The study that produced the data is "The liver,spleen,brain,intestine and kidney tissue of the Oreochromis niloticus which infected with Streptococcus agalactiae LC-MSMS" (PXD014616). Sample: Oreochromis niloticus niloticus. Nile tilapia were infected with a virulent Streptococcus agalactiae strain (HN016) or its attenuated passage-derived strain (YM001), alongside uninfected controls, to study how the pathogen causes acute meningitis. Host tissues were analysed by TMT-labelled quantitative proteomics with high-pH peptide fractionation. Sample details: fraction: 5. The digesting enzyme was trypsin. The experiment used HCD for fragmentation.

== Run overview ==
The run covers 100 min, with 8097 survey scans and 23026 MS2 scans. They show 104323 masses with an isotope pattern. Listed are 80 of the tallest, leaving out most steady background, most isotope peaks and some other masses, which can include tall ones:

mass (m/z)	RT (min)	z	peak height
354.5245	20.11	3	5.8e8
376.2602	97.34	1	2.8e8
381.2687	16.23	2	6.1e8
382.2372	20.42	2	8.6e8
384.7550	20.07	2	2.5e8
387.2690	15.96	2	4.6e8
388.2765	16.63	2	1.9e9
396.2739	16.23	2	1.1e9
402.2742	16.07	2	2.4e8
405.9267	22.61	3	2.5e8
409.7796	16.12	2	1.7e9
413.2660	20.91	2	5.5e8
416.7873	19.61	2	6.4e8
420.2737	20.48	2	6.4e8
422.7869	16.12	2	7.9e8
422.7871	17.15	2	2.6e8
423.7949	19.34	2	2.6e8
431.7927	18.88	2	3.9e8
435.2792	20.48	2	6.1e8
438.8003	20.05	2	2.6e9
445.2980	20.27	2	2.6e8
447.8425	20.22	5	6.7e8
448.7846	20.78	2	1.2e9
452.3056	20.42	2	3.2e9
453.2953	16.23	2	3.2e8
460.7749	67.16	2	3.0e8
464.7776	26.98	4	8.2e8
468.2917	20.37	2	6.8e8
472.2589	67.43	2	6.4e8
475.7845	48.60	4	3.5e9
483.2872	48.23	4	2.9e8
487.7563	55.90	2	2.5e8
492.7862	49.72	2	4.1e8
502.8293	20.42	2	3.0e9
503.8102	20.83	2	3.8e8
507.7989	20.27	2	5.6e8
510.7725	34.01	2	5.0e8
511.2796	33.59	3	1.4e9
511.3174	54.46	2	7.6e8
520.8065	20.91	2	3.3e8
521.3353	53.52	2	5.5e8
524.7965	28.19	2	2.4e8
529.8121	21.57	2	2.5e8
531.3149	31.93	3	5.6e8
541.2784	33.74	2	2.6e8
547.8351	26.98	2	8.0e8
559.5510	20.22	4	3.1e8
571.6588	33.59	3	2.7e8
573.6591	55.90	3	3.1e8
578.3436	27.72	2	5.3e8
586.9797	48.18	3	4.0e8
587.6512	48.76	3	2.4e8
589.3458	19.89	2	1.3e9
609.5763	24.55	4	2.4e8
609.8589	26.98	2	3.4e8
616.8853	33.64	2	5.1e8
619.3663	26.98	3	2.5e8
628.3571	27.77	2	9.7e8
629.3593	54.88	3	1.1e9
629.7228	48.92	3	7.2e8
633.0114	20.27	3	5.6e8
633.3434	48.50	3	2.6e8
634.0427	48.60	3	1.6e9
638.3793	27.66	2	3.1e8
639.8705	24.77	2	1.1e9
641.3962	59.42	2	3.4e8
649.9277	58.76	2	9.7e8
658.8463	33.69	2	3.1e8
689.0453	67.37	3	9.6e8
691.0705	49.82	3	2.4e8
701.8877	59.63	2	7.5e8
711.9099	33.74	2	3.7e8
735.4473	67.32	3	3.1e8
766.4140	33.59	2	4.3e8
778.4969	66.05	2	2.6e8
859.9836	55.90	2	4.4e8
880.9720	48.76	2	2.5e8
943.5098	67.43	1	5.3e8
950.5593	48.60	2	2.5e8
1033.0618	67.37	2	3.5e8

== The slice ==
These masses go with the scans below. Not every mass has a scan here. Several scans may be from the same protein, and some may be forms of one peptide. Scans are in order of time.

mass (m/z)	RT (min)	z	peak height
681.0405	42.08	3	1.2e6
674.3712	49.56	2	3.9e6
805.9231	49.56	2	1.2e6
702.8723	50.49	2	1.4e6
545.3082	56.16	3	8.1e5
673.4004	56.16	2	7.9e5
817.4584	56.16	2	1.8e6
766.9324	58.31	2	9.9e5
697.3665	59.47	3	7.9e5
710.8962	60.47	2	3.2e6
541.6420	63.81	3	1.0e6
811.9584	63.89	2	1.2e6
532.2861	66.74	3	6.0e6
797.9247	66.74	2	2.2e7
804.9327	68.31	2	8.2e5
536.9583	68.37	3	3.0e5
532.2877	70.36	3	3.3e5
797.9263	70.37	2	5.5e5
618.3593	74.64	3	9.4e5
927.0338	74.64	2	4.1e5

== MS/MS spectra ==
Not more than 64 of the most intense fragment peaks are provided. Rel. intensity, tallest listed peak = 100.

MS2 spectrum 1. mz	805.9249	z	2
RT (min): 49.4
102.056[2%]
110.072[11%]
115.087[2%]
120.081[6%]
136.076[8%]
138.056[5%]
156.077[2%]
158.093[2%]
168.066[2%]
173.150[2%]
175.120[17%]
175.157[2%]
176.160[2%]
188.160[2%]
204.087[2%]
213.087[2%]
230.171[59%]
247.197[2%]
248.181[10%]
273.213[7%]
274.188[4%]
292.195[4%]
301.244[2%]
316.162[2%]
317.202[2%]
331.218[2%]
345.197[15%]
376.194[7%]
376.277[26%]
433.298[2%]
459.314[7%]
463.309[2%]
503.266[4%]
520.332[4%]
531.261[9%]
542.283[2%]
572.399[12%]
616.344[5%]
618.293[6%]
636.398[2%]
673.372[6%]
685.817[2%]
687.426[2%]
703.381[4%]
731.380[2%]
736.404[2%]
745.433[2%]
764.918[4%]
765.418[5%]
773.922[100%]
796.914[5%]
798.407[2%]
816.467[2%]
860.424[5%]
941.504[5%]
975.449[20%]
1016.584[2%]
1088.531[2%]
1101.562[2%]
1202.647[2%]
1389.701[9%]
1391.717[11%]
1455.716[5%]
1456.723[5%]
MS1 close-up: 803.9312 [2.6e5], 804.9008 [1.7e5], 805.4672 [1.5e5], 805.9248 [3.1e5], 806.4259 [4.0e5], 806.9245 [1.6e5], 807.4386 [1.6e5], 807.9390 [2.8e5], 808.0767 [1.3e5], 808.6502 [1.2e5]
Match: [TMT6plex]-DGESLEDLM[Oxidation]K[TMT6plex]
Chance of being right: 99%
From: Lymphocyte cytosolic protein 1 (L-plastin) (LCP1, A0A669DPK6)
Fragment annotation:
376.277: y1
636.398: y3
345.197: b1
531.261: b3
618.293: b4
731.380: b5
860.424: b6
975.449: b7
1088.531: b8
459.314: y2-64
572.399: y3-64
687.426: y4-64
816.467: y5-64
1016.584: y7-64
1202.647: y9-64
317.202: a1
503.266: a3
703.381: a5
773.922: parent-64^2+
796.914: parent-18^2+
102.056: imm E
230.171: cleaved tag

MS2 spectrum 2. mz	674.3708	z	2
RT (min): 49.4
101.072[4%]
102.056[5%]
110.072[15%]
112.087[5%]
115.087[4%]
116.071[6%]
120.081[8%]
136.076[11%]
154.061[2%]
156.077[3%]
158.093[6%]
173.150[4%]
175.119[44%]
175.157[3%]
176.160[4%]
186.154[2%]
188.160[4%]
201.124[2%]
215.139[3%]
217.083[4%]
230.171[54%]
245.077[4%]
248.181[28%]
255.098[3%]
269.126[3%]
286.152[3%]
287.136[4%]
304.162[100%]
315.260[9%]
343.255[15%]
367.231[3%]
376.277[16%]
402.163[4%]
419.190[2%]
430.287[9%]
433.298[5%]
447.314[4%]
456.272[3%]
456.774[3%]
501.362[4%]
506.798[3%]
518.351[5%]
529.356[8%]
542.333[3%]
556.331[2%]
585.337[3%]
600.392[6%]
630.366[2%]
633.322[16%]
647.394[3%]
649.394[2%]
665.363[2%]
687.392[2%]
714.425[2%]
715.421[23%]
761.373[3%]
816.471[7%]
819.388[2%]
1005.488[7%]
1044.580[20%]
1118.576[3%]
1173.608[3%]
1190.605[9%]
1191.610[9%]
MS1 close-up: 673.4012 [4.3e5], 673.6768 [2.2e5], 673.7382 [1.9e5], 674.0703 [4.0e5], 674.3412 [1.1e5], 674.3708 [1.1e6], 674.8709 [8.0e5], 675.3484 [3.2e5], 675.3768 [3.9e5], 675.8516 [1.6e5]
Match: [TMT6plex]-LSVADTIDER
Chance of being right: 99%
From: Lymphocyte cytosolic protein 1 (L-plastin) (LCP1, A0A669DPK6)
Fragment annotation:
175.119: y1
304.162: y2
419.190: y3
633.322: y5
819.388: y7
1005.488: y9
343.255: b1
430.287: b2
529.356: b3
600.392: b4
715.421: b5
816.471: b6
1044.580: b8
158.093: y1-17
286.152: y2-18
287.136: y2-17
402.163: y3-17
315.260: a1
501.362: a3
665.363: parent-18^2+
215.139: internal-TI
217.083: internal-DT
245.077: internal-DE
102.056: imm E
112.087: imm R-17
230.171: cleaved tag

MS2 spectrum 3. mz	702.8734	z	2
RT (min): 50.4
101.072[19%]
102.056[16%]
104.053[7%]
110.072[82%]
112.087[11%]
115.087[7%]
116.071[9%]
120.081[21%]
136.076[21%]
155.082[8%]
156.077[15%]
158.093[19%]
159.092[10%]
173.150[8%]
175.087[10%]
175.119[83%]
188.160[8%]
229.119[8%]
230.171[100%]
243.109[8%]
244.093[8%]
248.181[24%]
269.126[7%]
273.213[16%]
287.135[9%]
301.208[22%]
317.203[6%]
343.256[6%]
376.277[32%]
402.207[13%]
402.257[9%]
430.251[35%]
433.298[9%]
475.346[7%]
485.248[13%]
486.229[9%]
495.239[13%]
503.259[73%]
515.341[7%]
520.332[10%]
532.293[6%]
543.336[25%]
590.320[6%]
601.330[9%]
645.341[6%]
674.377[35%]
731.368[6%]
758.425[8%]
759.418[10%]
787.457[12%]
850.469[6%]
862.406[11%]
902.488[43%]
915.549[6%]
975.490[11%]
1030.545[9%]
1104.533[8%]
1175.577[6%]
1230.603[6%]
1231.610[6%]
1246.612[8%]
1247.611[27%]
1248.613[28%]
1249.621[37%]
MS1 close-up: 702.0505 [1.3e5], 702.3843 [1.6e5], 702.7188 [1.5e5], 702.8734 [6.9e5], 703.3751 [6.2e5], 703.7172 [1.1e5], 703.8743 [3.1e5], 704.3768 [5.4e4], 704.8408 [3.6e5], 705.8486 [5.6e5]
Match: [TMT6plex]-AELMLDQAER
Chance of being right: 99%
From: Lymphocyte cytosolic protein 1 (L-plastin) (LCP1, A0A669DPK6)
Fragment annotation:
175.119: y1
503.259: y4
731.368: y6
862.406: y7
975.490: y8
1104.533: y9
301.208: b1
430.251: b2
543.336: b3
674.377: b4
787.457: b5
902.488: b6
1030.545: b7
158.093: y1-17
287.135: y2-17
485.248: y4-18
486.229: y4-17
273.213: a1
402.257: a2
515.341: a3
229.119: internal-LD
244.093: internal-DQ
101.072: imm Q
102.056: imm E
104.053: imm M
112.087: imm R-17
230.171: cleaved tag

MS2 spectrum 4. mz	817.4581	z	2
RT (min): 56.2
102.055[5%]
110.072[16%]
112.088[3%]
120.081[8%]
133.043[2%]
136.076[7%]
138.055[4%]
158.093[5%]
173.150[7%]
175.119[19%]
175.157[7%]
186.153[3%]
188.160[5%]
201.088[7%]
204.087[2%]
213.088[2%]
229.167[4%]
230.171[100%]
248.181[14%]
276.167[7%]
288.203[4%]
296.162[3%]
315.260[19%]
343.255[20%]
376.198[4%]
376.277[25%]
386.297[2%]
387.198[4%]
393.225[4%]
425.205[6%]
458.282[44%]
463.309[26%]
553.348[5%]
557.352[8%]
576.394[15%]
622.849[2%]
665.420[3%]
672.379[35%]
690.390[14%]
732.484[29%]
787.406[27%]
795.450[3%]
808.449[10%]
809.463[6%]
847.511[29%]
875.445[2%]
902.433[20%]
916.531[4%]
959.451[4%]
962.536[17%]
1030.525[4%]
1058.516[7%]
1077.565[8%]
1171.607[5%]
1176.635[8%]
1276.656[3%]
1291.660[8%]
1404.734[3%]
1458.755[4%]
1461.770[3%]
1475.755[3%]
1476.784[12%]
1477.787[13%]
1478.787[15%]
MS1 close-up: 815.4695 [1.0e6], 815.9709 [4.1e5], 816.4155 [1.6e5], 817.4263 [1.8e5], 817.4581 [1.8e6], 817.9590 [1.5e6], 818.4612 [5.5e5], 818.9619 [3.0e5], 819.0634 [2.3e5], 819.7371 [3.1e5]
Match: [TMT6plex]-IDVDN[Deamidated]DGVISK[TMT6plex]
Chance of being right: 99%
From: Lymphocyte cytosolic protein 1 (L-plastin) (LCP1, A0A669DPK6)
Fragment annotation:
376.277: y1
463.309: y2
576.394: y3
732.484: y5
847.511: y6
962.536: y7
1077.565: y8
1176.635: y9
1291.660: y10
343.255: b1
458.282: b2
557.352: b3
672.379: b4
787.406: b5
902.433: b6
959.451: b7
1058.516: b8
1171.607: b9
315.260: a1
1030.525: a8
808.449: parent-18^2+
230.171: cleaved tag

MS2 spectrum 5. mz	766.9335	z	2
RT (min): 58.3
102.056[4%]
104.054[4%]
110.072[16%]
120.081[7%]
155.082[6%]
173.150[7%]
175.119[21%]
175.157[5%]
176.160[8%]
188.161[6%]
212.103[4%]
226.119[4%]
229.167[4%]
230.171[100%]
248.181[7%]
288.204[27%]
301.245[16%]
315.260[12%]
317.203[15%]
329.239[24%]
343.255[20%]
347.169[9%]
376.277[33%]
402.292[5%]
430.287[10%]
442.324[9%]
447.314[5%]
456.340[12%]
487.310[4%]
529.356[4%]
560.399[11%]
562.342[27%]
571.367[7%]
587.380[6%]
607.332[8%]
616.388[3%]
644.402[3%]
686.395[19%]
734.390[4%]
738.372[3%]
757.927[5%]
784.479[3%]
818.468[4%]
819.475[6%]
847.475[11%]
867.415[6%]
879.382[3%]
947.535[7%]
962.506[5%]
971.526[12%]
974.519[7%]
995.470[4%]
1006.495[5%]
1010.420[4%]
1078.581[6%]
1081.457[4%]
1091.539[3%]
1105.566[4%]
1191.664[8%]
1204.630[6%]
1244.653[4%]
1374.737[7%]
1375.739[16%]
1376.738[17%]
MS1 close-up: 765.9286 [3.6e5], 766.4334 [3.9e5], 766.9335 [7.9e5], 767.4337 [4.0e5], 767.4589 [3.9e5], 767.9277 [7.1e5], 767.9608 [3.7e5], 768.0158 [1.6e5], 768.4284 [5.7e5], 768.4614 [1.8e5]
Match: [TMT6plex]-VLEDLGDGEK[TMT6plex]
Chance of being right: 99%
From: a variant or close relative of Lymphocyte cytosolic protein 1 (L-plastin) (LCP1, A0A669DPK6)
Fragment annotation:
376.277: y1
562.342: y3
734.390: y5
847.475: y6
962.506: y7
1091.539: y8
1204.630: y9
329.239: b1
442.324: b2
571.367: b3
686.395: b4
971.526: b7
487.310: y2-18
301.245: a1
757.927: parent-18^2+
102.056: imm E
230.171: cleaved tag

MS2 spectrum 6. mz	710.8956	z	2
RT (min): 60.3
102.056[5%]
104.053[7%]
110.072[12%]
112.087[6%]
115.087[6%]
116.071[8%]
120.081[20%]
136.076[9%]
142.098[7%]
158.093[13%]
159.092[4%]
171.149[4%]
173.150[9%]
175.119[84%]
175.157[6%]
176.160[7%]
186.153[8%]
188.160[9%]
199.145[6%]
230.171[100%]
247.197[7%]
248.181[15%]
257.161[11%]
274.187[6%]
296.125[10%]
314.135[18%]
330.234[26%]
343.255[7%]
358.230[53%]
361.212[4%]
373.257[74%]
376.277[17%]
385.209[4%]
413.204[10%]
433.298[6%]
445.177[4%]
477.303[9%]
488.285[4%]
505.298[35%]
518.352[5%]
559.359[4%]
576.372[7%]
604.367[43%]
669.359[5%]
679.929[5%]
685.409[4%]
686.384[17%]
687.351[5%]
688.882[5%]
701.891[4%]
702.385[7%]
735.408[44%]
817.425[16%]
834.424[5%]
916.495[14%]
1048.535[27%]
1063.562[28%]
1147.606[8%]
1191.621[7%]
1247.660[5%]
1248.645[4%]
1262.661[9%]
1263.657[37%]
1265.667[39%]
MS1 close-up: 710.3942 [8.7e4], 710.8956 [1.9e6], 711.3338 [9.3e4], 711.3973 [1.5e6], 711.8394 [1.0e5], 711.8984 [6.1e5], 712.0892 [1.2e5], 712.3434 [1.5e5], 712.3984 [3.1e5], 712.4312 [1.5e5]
Match: [TMT6plex]-QFVMPTDVVR
Chance of being right: 99%
From: Lymphocyte cytosolic protein 1 (L-plastin) (LCP1, A0A669DPK6)
Fragment annotation:
175.119: y1
274.187: y2
373.257: y3
488.285: y4
686.384: y6
817.425: y7
916.495: y8
1063.562: y9
358.230: b1
505.298: b2
604.367: b3
735.408: b4
1048.535: b7
1147.606: b8
158.093: y1-17
257.161: y2-17
669.359: y6-17
330.234: a1
477.303: a2
576.372: a3
701.891: parent-18^2+
702.385: parent-17^2+
171.149: internal-VV-28
199.145: internal-VV
296.125: internal-PTD-18
314.135: internal-PTD
413.204: internal-PTDV
445.177: internal-MPTD
104.053: imm M
112.087: imm R-17
120.081: imm F
230.171: cleaved tag

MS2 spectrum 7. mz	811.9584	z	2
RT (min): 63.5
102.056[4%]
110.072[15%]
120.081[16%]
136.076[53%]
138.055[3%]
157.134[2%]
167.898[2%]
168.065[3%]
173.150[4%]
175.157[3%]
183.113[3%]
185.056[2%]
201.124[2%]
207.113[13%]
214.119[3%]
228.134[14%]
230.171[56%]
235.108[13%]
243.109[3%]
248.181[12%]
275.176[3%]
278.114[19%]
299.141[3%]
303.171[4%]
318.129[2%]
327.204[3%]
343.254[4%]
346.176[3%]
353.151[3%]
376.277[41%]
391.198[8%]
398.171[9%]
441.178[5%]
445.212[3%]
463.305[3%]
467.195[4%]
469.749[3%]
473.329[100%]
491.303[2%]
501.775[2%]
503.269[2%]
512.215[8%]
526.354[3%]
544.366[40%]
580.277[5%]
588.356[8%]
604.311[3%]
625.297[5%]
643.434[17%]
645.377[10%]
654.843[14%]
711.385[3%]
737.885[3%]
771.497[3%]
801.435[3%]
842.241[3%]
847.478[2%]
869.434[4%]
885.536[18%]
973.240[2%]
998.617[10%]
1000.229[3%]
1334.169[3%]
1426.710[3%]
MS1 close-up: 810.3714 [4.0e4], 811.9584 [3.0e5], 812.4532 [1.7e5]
Match: AYYNLLNQVAPK[TMT6plex]
Chance of being right: 99%
From: Lymphocyte cytosolic protein 1 (L-plastin) (LCP1, A0A669DPK6)
Fragment annotation:
376.277: y1
473.329: y2
544.366: y3
643.434: y4
771.497: y5
885.536: y6
998.617: y7
235.108: b2
398.171: b3
512.215: b4
625.297: b5
526.354: y3-18
491.303: y7-17^2+
207.113: a2
228.134: internal-NL
243.109: internal-NQ
278.114: internal-YN
391.198: internal-YNL
441.178: internal-YYN
136.076: imm Y
230.171: cleaved tag

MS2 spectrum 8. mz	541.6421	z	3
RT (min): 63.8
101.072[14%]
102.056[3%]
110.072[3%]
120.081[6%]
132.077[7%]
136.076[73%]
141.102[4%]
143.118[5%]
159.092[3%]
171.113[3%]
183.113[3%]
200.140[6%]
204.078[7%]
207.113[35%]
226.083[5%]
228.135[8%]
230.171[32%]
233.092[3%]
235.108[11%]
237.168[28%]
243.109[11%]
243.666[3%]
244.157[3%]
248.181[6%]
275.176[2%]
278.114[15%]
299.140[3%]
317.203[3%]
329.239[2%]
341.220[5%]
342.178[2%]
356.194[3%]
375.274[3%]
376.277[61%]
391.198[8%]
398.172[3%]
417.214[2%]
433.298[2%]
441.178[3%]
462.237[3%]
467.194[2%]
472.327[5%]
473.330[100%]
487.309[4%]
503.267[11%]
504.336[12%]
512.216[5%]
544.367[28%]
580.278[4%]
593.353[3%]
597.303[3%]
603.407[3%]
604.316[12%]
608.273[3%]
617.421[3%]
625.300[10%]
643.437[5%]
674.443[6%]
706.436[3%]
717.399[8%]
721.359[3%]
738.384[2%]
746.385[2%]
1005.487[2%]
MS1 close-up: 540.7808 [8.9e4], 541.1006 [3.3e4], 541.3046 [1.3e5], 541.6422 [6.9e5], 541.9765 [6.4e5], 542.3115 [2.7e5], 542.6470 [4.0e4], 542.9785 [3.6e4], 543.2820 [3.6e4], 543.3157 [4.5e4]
The same neutral mass as scan 7, in a different charge state and at about the same time. Recurring here: that scan's b2, b3, b4, b5, y1, y2, y3 and y4.
Match: AYYNLLNQVAPK[TMT6plex]
Chance of being right: 99%
From: Lymphocyte cytosolic protein 1 (L-plastin) (LCP1, A0A669DPK6)
Fragment annotation:
376.277: y1
473.330: y2
237.168: y2^2+
544.367: y3
643.437: y4
235.108: b2
398.172: b3
512.216: b4
625.300: b5
738.384: b6
608.273: b5-17
721.359: b6-17
207.113: a2
597.303: a5
143.118: internal-VA-28
171.113: internal-VA
200.140: internal-NL-28
228.135: internal-NL
243.109: internal-NQ
278.114: internal-YN
341.220: internal-NLL
342.178: internal-NQV
356.194: internal-LNQ
391.198: internal-YNL
441.178: internal-YYN
101.072: imm Q
136.076: imm Y
230.171: cleaved tag

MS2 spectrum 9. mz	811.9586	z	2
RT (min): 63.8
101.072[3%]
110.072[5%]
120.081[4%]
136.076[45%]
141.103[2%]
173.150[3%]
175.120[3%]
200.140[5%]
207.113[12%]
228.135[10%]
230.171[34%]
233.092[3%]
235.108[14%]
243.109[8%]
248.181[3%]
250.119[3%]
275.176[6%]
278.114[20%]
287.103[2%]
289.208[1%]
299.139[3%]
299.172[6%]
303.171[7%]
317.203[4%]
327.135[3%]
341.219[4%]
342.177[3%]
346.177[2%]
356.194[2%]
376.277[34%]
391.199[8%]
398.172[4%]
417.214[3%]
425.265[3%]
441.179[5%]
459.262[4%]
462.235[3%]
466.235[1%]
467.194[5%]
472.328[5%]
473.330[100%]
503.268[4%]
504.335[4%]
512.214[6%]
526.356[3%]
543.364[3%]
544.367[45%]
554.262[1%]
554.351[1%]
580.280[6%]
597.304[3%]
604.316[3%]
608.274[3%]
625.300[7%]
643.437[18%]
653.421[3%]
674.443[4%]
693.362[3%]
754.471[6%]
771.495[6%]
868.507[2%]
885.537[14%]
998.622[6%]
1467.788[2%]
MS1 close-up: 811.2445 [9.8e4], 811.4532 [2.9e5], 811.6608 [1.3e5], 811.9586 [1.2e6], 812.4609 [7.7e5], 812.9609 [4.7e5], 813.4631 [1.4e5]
The same precursor as scan 7 and at about the same time. The peaks in common include that scan's b5, y1, y2, y3, y4, y5, y6 and y7.
Match: AYYNLLNQVAPK[TMT6plex]
Chance of being right: 99%
From: Lymphocyte cytosolic protein 1 (L-plastin) (LCP1, A0A669DPK6)
Fragment annotation:
376.277: y1
473.330: y2
544.367: y3
643.437: y4
771.495: y5
885.537: y6
998.622: y7
235.108: b2
398.172: b3
512.214: b4
625.300: b5
526.356: y3-18
754.471: y5-17
868.507: y6-17
608.274: b5-17
207.113: a2
597.304: a5
200.140: internal-NL-28
228.135: internal-NL
243.109: internal-NQ
250.119: internal-YN-28
278.114: internal-YN
299.139: internal-YY-28
299.172: internal-QVA
327.135: internal-YY
341.219: internal-NLL
342.177: internal-NQV
356.194: internal-LNQ
391.199: internal-YNL
441.179: internal-YYN
554.262: internal-YYNL
101.072: imm Q
136.076: imm Y
230.171: cleaved tag

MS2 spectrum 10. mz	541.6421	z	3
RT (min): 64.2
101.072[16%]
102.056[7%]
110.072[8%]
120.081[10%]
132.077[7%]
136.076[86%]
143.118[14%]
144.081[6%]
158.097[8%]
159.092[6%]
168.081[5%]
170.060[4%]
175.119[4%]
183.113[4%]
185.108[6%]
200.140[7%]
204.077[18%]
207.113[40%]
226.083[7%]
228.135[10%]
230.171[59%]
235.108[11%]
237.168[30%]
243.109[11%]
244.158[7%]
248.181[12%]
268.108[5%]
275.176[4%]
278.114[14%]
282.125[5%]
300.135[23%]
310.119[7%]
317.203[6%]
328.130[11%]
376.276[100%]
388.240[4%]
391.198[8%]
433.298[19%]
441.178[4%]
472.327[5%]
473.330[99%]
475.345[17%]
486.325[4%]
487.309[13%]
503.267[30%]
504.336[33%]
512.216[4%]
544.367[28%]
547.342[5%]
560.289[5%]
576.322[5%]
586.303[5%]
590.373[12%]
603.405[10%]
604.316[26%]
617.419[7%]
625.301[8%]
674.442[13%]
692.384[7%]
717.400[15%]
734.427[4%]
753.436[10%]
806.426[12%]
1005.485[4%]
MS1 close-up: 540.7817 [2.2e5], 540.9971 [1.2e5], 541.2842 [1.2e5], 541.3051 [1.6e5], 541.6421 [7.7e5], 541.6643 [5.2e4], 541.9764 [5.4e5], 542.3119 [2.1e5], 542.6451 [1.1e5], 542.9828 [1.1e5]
Same precursor as scan 8 and at about the same time. Recurring here: that scan's b2, b4, b5, y1, y2, y2^2+ and y3.
Match: AYYNLLNQVAPK[TMT6plex]
Chance of being right: 99%
From: Lymphocyte cytosolic protein 1 (L-plastin) (LCP1, A0A669DPK6)
Fragment annotation:
376.276: y1
473.330: y2
237.168: y2^2+
544.367: y3
235.108: b2
512.216: b4
625.301: b5
207.113: a2
200.140: internal-NL-28
228.135: internal-NL
243.109: internal-NQ
278.114: internal-YN
391.198: internal-YNL
441.178: internal-YYN
101.072: imm Q
136.076: imm Y
230.171: cleaved tag

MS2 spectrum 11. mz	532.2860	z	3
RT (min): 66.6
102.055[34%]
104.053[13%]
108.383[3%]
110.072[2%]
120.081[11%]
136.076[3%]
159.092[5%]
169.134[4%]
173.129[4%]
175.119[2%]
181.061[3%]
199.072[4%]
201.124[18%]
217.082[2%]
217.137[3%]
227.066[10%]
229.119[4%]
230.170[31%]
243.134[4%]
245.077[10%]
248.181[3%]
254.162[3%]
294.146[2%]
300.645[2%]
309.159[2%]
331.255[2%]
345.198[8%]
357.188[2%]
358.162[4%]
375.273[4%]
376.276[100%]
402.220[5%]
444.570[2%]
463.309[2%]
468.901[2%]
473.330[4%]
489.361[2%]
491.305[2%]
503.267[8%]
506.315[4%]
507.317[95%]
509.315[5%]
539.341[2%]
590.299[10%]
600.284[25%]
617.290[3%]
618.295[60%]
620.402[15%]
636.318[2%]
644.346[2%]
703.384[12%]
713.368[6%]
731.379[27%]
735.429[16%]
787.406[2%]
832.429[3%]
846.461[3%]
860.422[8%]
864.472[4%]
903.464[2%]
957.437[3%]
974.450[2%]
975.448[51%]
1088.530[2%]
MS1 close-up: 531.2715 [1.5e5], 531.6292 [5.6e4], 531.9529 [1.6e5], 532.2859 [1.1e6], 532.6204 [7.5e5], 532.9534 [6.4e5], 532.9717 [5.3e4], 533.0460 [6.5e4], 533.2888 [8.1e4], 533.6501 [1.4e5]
Compared with scan 1, this peptide measures about 16.00 Da lighter. Recurring here: that scan's b1, b4, b5, b6, b7, b8 and y1. Moved by the same mass: scan 1's y3 to 620.402.
Match: [TMT6plex]-DGESLEDLMK[TMT6plex]
Chance of being right: 99%
From: Lymphocyte cytosolic protein 1 (L-plastin) (LCP1, A0A669DPK6)
Fragment annotation:
376.276: y1
507.317: y2
254.162: y2^2+
620.402: y3
735.429: y4
864.472: y5
345.198: b1
402.220: b2
618.295: b4
731.379: b5
860.422: b6
975.448: b7
1088.530: b8
846.461: y5-18
600.284: b4-18
713.368: b5-18
957.437: b7-18
503.267: a3
590.299: a4
703.384: a5
832.429: a6
173.129: internal-SL-28
199.072: internal-ES-18
201.124: internal-SL
217.082: internal-ES
227.066: internal-ED-18
229.119: internal-DL
243.134: internal-LE
245.077: internal-ED
358.162: internal-LED
102.055: imm E
104.053: imm M
230.170: cleaved tag

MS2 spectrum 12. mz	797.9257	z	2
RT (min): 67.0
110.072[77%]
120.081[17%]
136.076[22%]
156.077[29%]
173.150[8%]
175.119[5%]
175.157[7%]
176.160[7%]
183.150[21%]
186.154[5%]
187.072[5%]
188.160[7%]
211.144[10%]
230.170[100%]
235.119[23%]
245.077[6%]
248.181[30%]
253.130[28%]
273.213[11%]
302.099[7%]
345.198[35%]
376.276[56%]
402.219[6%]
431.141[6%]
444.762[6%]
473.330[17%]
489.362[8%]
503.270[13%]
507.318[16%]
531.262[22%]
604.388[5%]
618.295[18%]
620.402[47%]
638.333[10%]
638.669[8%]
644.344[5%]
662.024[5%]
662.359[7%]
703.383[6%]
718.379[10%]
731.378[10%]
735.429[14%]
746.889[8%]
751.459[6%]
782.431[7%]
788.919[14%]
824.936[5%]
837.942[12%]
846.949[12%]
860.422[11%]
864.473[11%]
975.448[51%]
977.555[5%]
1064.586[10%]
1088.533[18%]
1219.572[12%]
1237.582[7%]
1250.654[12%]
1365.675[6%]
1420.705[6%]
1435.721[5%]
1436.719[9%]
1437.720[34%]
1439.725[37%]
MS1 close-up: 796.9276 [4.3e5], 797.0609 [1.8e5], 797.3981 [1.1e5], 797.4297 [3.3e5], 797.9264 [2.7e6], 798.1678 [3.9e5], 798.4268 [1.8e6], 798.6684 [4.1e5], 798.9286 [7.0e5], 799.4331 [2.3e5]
Same neutral mass as scan 11, in a different charge state and at about the same time. The peaks in common include that scan's b6, b7, b8, y1, y2, y3, y4 and y5.
Match: [TMT6plex]-DGESLEDLMK[TMT6plex]
Chance of being right: 99%
From: Lymphocyte cytosolic protein 1 (L-plastin) (LCP1, A0A669DPK6)
Fragment annotation:
376.276: y1
507.318: y2
620.402: y3
735.429: y4
864.473: y5
977.555: y6
1064.586: y7
1250.654: y9
345.198: b1
402.219: b2
531.262: b3
618.295: b4
731.378: b5
860.422: b6
975.448: b7
1088.533: b8
1219.572: b9
503.270: a3
703.383: a5
788.919: parent-18^2+
230.170: cleaved tag

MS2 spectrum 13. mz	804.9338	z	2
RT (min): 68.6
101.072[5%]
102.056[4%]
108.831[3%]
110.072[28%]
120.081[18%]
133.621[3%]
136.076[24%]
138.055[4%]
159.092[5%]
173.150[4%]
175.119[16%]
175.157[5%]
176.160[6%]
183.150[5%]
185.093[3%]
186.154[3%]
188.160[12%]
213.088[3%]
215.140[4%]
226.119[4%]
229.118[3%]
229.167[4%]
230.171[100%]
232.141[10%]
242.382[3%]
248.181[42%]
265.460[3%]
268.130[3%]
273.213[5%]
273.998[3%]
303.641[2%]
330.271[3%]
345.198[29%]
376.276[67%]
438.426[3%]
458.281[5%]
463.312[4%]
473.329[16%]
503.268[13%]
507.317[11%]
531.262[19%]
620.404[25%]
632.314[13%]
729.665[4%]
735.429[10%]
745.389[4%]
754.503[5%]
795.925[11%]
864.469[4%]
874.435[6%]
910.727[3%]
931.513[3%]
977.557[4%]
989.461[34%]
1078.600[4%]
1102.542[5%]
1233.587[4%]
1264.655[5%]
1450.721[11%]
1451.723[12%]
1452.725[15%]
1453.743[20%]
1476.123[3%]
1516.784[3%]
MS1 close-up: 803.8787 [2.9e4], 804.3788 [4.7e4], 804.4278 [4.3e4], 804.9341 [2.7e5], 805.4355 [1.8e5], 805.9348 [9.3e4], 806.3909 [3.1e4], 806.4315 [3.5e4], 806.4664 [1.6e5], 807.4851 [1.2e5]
Match: [TMT6plex]-DGETLEDLMK[TMT6plex]
Chance of being right: 99%
From: a variant or close relative of Lymphocyte cytosolic protein 1 (L-plastin) (LCP1, A0A669DPK6)
Fragment annotation:
376.276: y1
507.317: y2
620.404: y3
735.429: y4
864.469: y5
977.557: y6
1078.600: y7
1264.655: y9
345.198: b1
531.262: b3
632.314: b4
745.389: b5
874.435: b6
989.461: b7
1102.542: b8
1233.587: b9
503.268: a3
795.925: parent-18^2+
102.056: imm E
230.171: cleaved tag

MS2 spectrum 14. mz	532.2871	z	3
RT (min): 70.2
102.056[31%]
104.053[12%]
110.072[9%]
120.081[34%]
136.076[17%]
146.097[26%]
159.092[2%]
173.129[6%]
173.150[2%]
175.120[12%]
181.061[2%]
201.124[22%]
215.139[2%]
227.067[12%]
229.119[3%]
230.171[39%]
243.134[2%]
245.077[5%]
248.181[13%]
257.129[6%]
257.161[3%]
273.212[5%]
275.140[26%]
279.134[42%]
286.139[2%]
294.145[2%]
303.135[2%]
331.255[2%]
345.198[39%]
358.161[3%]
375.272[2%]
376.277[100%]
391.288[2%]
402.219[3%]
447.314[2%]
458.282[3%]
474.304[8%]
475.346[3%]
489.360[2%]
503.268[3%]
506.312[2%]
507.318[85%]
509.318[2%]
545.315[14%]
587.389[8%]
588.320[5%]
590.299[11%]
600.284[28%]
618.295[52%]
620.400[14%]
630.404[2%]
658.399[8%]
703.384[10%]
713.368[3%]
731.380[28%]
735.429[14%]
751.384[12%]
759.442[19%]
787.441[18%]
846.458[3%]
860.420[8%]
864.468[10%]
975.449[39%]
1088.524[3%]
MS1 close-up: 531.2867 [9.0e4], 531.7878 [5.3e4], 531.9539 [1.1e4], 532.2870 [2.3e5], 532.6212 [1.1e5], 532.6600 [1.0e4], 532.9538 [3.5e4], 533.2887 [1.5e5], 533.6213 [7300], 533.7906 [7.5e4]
Same neutral mass as scan 12, in a different charge state, but 3 min later. Shared peaks include scan 12's b6, b7, b8, y1, y2, y3, y4 and y5.
Match: [TMT6plex]-DGESLEDLMK[TMT6plex]
Chance of being right: 99%
From: Lymphocyte cytosolic protein 1 (L-plastin) (LCP1, A0A669DPK6)
Fragment annotation:
376.277: y1
507.318: y2
620.400: y3
735.429: y4
864.468: y5
345.198: b1
402.219: b2
618.295: b4
731.380: b5
860.420: b6
975.449: b7
1088.524: b8
846.458: y5-18
600.284: b4-18
713.368: b5-18
503.268: a3
590.299: a4
703.384: a5
173.129: internal-SL-28
201.124: internal-SL
215.139: internal-LE-28
227.067: internal-ED-18
229.119: internal-DL
243.134: internal-LE
245.077: internal-ED
358.161: internal-LED
102.056: imm E
104.053: imm M
230.171: cleaved tag

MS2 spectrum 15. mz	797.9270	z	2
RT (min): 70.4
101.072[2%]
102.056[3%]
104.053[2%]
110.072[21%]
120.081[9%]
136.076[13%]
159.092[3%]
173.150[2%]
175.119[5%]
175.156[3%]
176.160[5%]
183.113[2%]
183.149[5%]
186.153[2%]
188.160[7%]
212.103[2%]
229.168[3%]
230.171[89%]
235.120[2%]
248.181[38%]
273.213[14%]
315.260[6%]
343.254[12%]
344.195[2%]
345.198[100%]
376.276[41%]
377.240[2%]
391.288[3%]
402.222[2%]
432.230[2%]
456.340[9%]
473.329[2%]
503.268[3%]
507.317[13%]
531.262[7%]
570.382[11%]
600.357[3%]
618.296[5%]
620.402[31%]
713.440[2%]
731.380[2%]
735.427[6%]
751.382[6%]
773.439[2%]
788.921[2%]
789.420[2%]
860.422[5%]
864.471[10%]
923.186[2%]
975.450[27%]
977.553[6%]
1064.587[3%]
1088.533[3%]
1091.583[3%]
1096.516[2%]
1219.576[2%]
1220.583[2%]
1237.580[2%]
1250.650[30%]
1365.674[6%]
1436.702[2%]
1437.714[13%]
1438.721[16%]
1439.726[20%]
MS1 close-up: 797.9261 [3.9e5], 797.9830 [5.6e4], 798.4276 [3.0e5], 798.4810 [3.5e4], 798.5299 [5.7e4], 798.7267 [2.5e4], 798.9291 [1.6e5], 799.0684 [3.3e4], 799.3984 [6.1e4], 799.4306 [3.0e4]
The same neutral mass as scan 14, in a different charge state and at about the same time. The peaks in common include scan 14's b6, b7, b8, y1, y2, y3, y4 and y5.
Match: [TMT6plex]-DGESLEDLMK[TMT6plex]
Chance of being right: 99%
From: Lymphocyte cytosolic protein 1 (L-plastin) (LCP1, A0A669DPK6)
Fragment annotation:
376.276: y1
507.317: y2
620.402: y3
735.427: y4
864.471: y5
977.553: y6
1064.587: y7
1250.650: y9
345.198: b1
402.222: b2
531.262: b3
618.296: b4
731.380: b5
860.422: b6
975.450: b7
1088.533: b8
1219.576: b9
503.268: a3
788.921: parent-18^2+
789.420: parent-17^2+
102.056: imm E
104.053: imm M
230.171: cleaved tag
1220.583: b9 iso1

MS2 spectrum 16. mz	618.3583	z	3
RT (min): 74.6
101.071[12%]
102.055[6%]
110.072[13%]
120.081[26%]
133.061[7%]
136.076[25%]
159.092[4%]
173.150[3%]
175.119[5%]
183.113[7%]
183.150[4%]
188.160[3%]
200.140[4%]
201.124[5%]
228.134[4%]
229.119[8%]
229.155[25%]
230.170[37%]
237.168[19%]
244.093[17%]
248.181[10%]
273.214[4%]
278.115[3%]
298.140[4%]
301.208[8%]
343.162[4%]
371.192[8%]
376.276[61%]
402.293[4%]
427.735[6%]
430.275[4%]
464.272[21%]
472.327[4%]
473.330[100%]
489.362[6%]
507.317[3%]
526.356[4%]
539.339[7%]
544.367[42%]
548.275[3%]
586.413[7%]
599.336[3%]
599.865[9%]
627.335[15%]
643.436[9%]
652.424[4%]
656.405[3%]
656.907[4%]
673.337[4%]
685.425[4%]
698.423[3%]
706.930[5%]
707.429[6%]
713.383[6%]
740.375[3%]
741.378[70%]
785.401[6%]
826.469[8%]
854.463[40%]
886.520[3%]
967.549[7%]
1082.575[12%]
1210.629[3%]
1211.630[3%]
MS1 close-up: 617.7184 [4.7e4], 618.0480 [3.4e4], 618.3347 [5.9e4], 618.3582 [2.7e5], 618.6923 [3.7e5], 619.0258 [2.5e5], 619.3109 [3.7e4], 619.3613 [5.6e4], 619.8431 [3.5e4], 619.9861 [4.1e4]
Against scan 8, this peptide measures about 230.15 Da heavier. The peaks in common include scan 8's y1, y2, y2^2+, y3 and y4.
Match: [TMT6plex]-AYYNLLN[Deamidated]QVAPK[TMT6plex]
Chance of being right: 98%
From: Lymphocyte cytosolic protein 1 (L-plastin) (LCP1, A0A669DPK6)
Fragment annotation:
376.276: y1
473.330: y2
237.168: y2^2+
544.367: y3
643.436: y4
886.520: y6
301.208: b1
464.272: b2
627.335: b3
741.378: b4
854.463: b5
967.549: b6
1082.575: b7
1210.629: b8
526.356: y3-18
273.214: a1
599.336: a3
713.383: a4
826.469: a5
200.140: internal-NL-28
201.124: internal-LN[Deamidated]-28
228.134: internal-NL
229.119: internal-LN[Deamidated]
244.093: internal-N[Deamidated]Q
278.115: internal-YN
343.162: internal-N[Deamidated]QV
101.071: imm Q
136.076: imm Y
230.170: cleaved tag
1211.630: b8 iso1

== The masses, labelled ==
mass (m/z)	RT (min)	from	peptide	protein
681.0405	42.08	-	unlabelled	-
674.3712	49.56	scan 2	[TMT6plex]-LSVADTIDER	LCP1
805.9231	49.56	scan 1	[TMT6plex]-DGESLEDLM[Oxidation]K[TMT6plex]	LCP1
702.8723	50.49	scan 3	[TMT6plex]-AELMLDQAER	LCP1
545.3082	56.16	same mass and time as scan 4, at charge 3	[TMT6plex]-IDVDN[Deamidated]DGVISK[TMT6plex]	LCP1
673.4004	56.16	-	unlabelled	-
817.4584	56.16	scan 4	[TMT6plex]-IDVDN[Deamidated]DGVISK[TMT6plex]	LCP1
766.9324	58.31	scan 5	[TMT6plex]-VLEDLGDGEK[TMT6plex]	a variant or close relative of LCP1
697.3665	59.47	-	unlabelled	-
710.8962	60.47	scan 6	[TMT6plex]-QFVMPTDVVR	LCP1
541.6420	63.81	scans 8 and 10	AYYNLLNQVAPK[TMT6plex]	LCP1
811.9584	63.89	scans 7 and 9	AYYNLLNQVAPK[TMT6plex]	LCP1
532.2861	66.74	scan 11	[TMT6plex]-DGESLEDLMK[TMT6plex]	LCP1
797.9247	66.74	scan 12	[TMT6plex]-DGESLEDLMK[TMT6plex]	LCP1
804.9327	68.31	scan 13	[TMT6plex]-DGETLEDLMK[TMT6plex]	a variant or close relative of LCP1
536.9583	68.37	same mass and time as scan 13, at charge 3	[TMT6plex]-DGETLEDLMK[TMT6plex]	a variant or close relative of LCP1
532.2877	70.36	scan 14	[TMT6plex]-DGESLEDLMK[TMT6plex]	LCP1
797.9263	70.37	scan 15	[TMT6plex]-DGESLEDLMK[TMT6plex]	LCP1
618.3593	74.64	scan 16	[TMT6plex]-AYYNLLN[Deamidated]QVAPK[TMT6plex]	LCP1
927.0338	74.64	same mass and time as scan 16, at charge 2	[TMT6plex]-AYYNLLN[Deamidated]QVAPK[TMT6plex]	LCP1

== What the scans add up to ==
- Scans 1, 2, 3, 4, 5, 6, 7, 8, 9, 10, 11, 12, 13, 14, 15 and 16: 8 peptides of Lymphocyte cytosolic protein 1 (L-plastin) (LCP1, A0A669DPK6) or of its close relatives.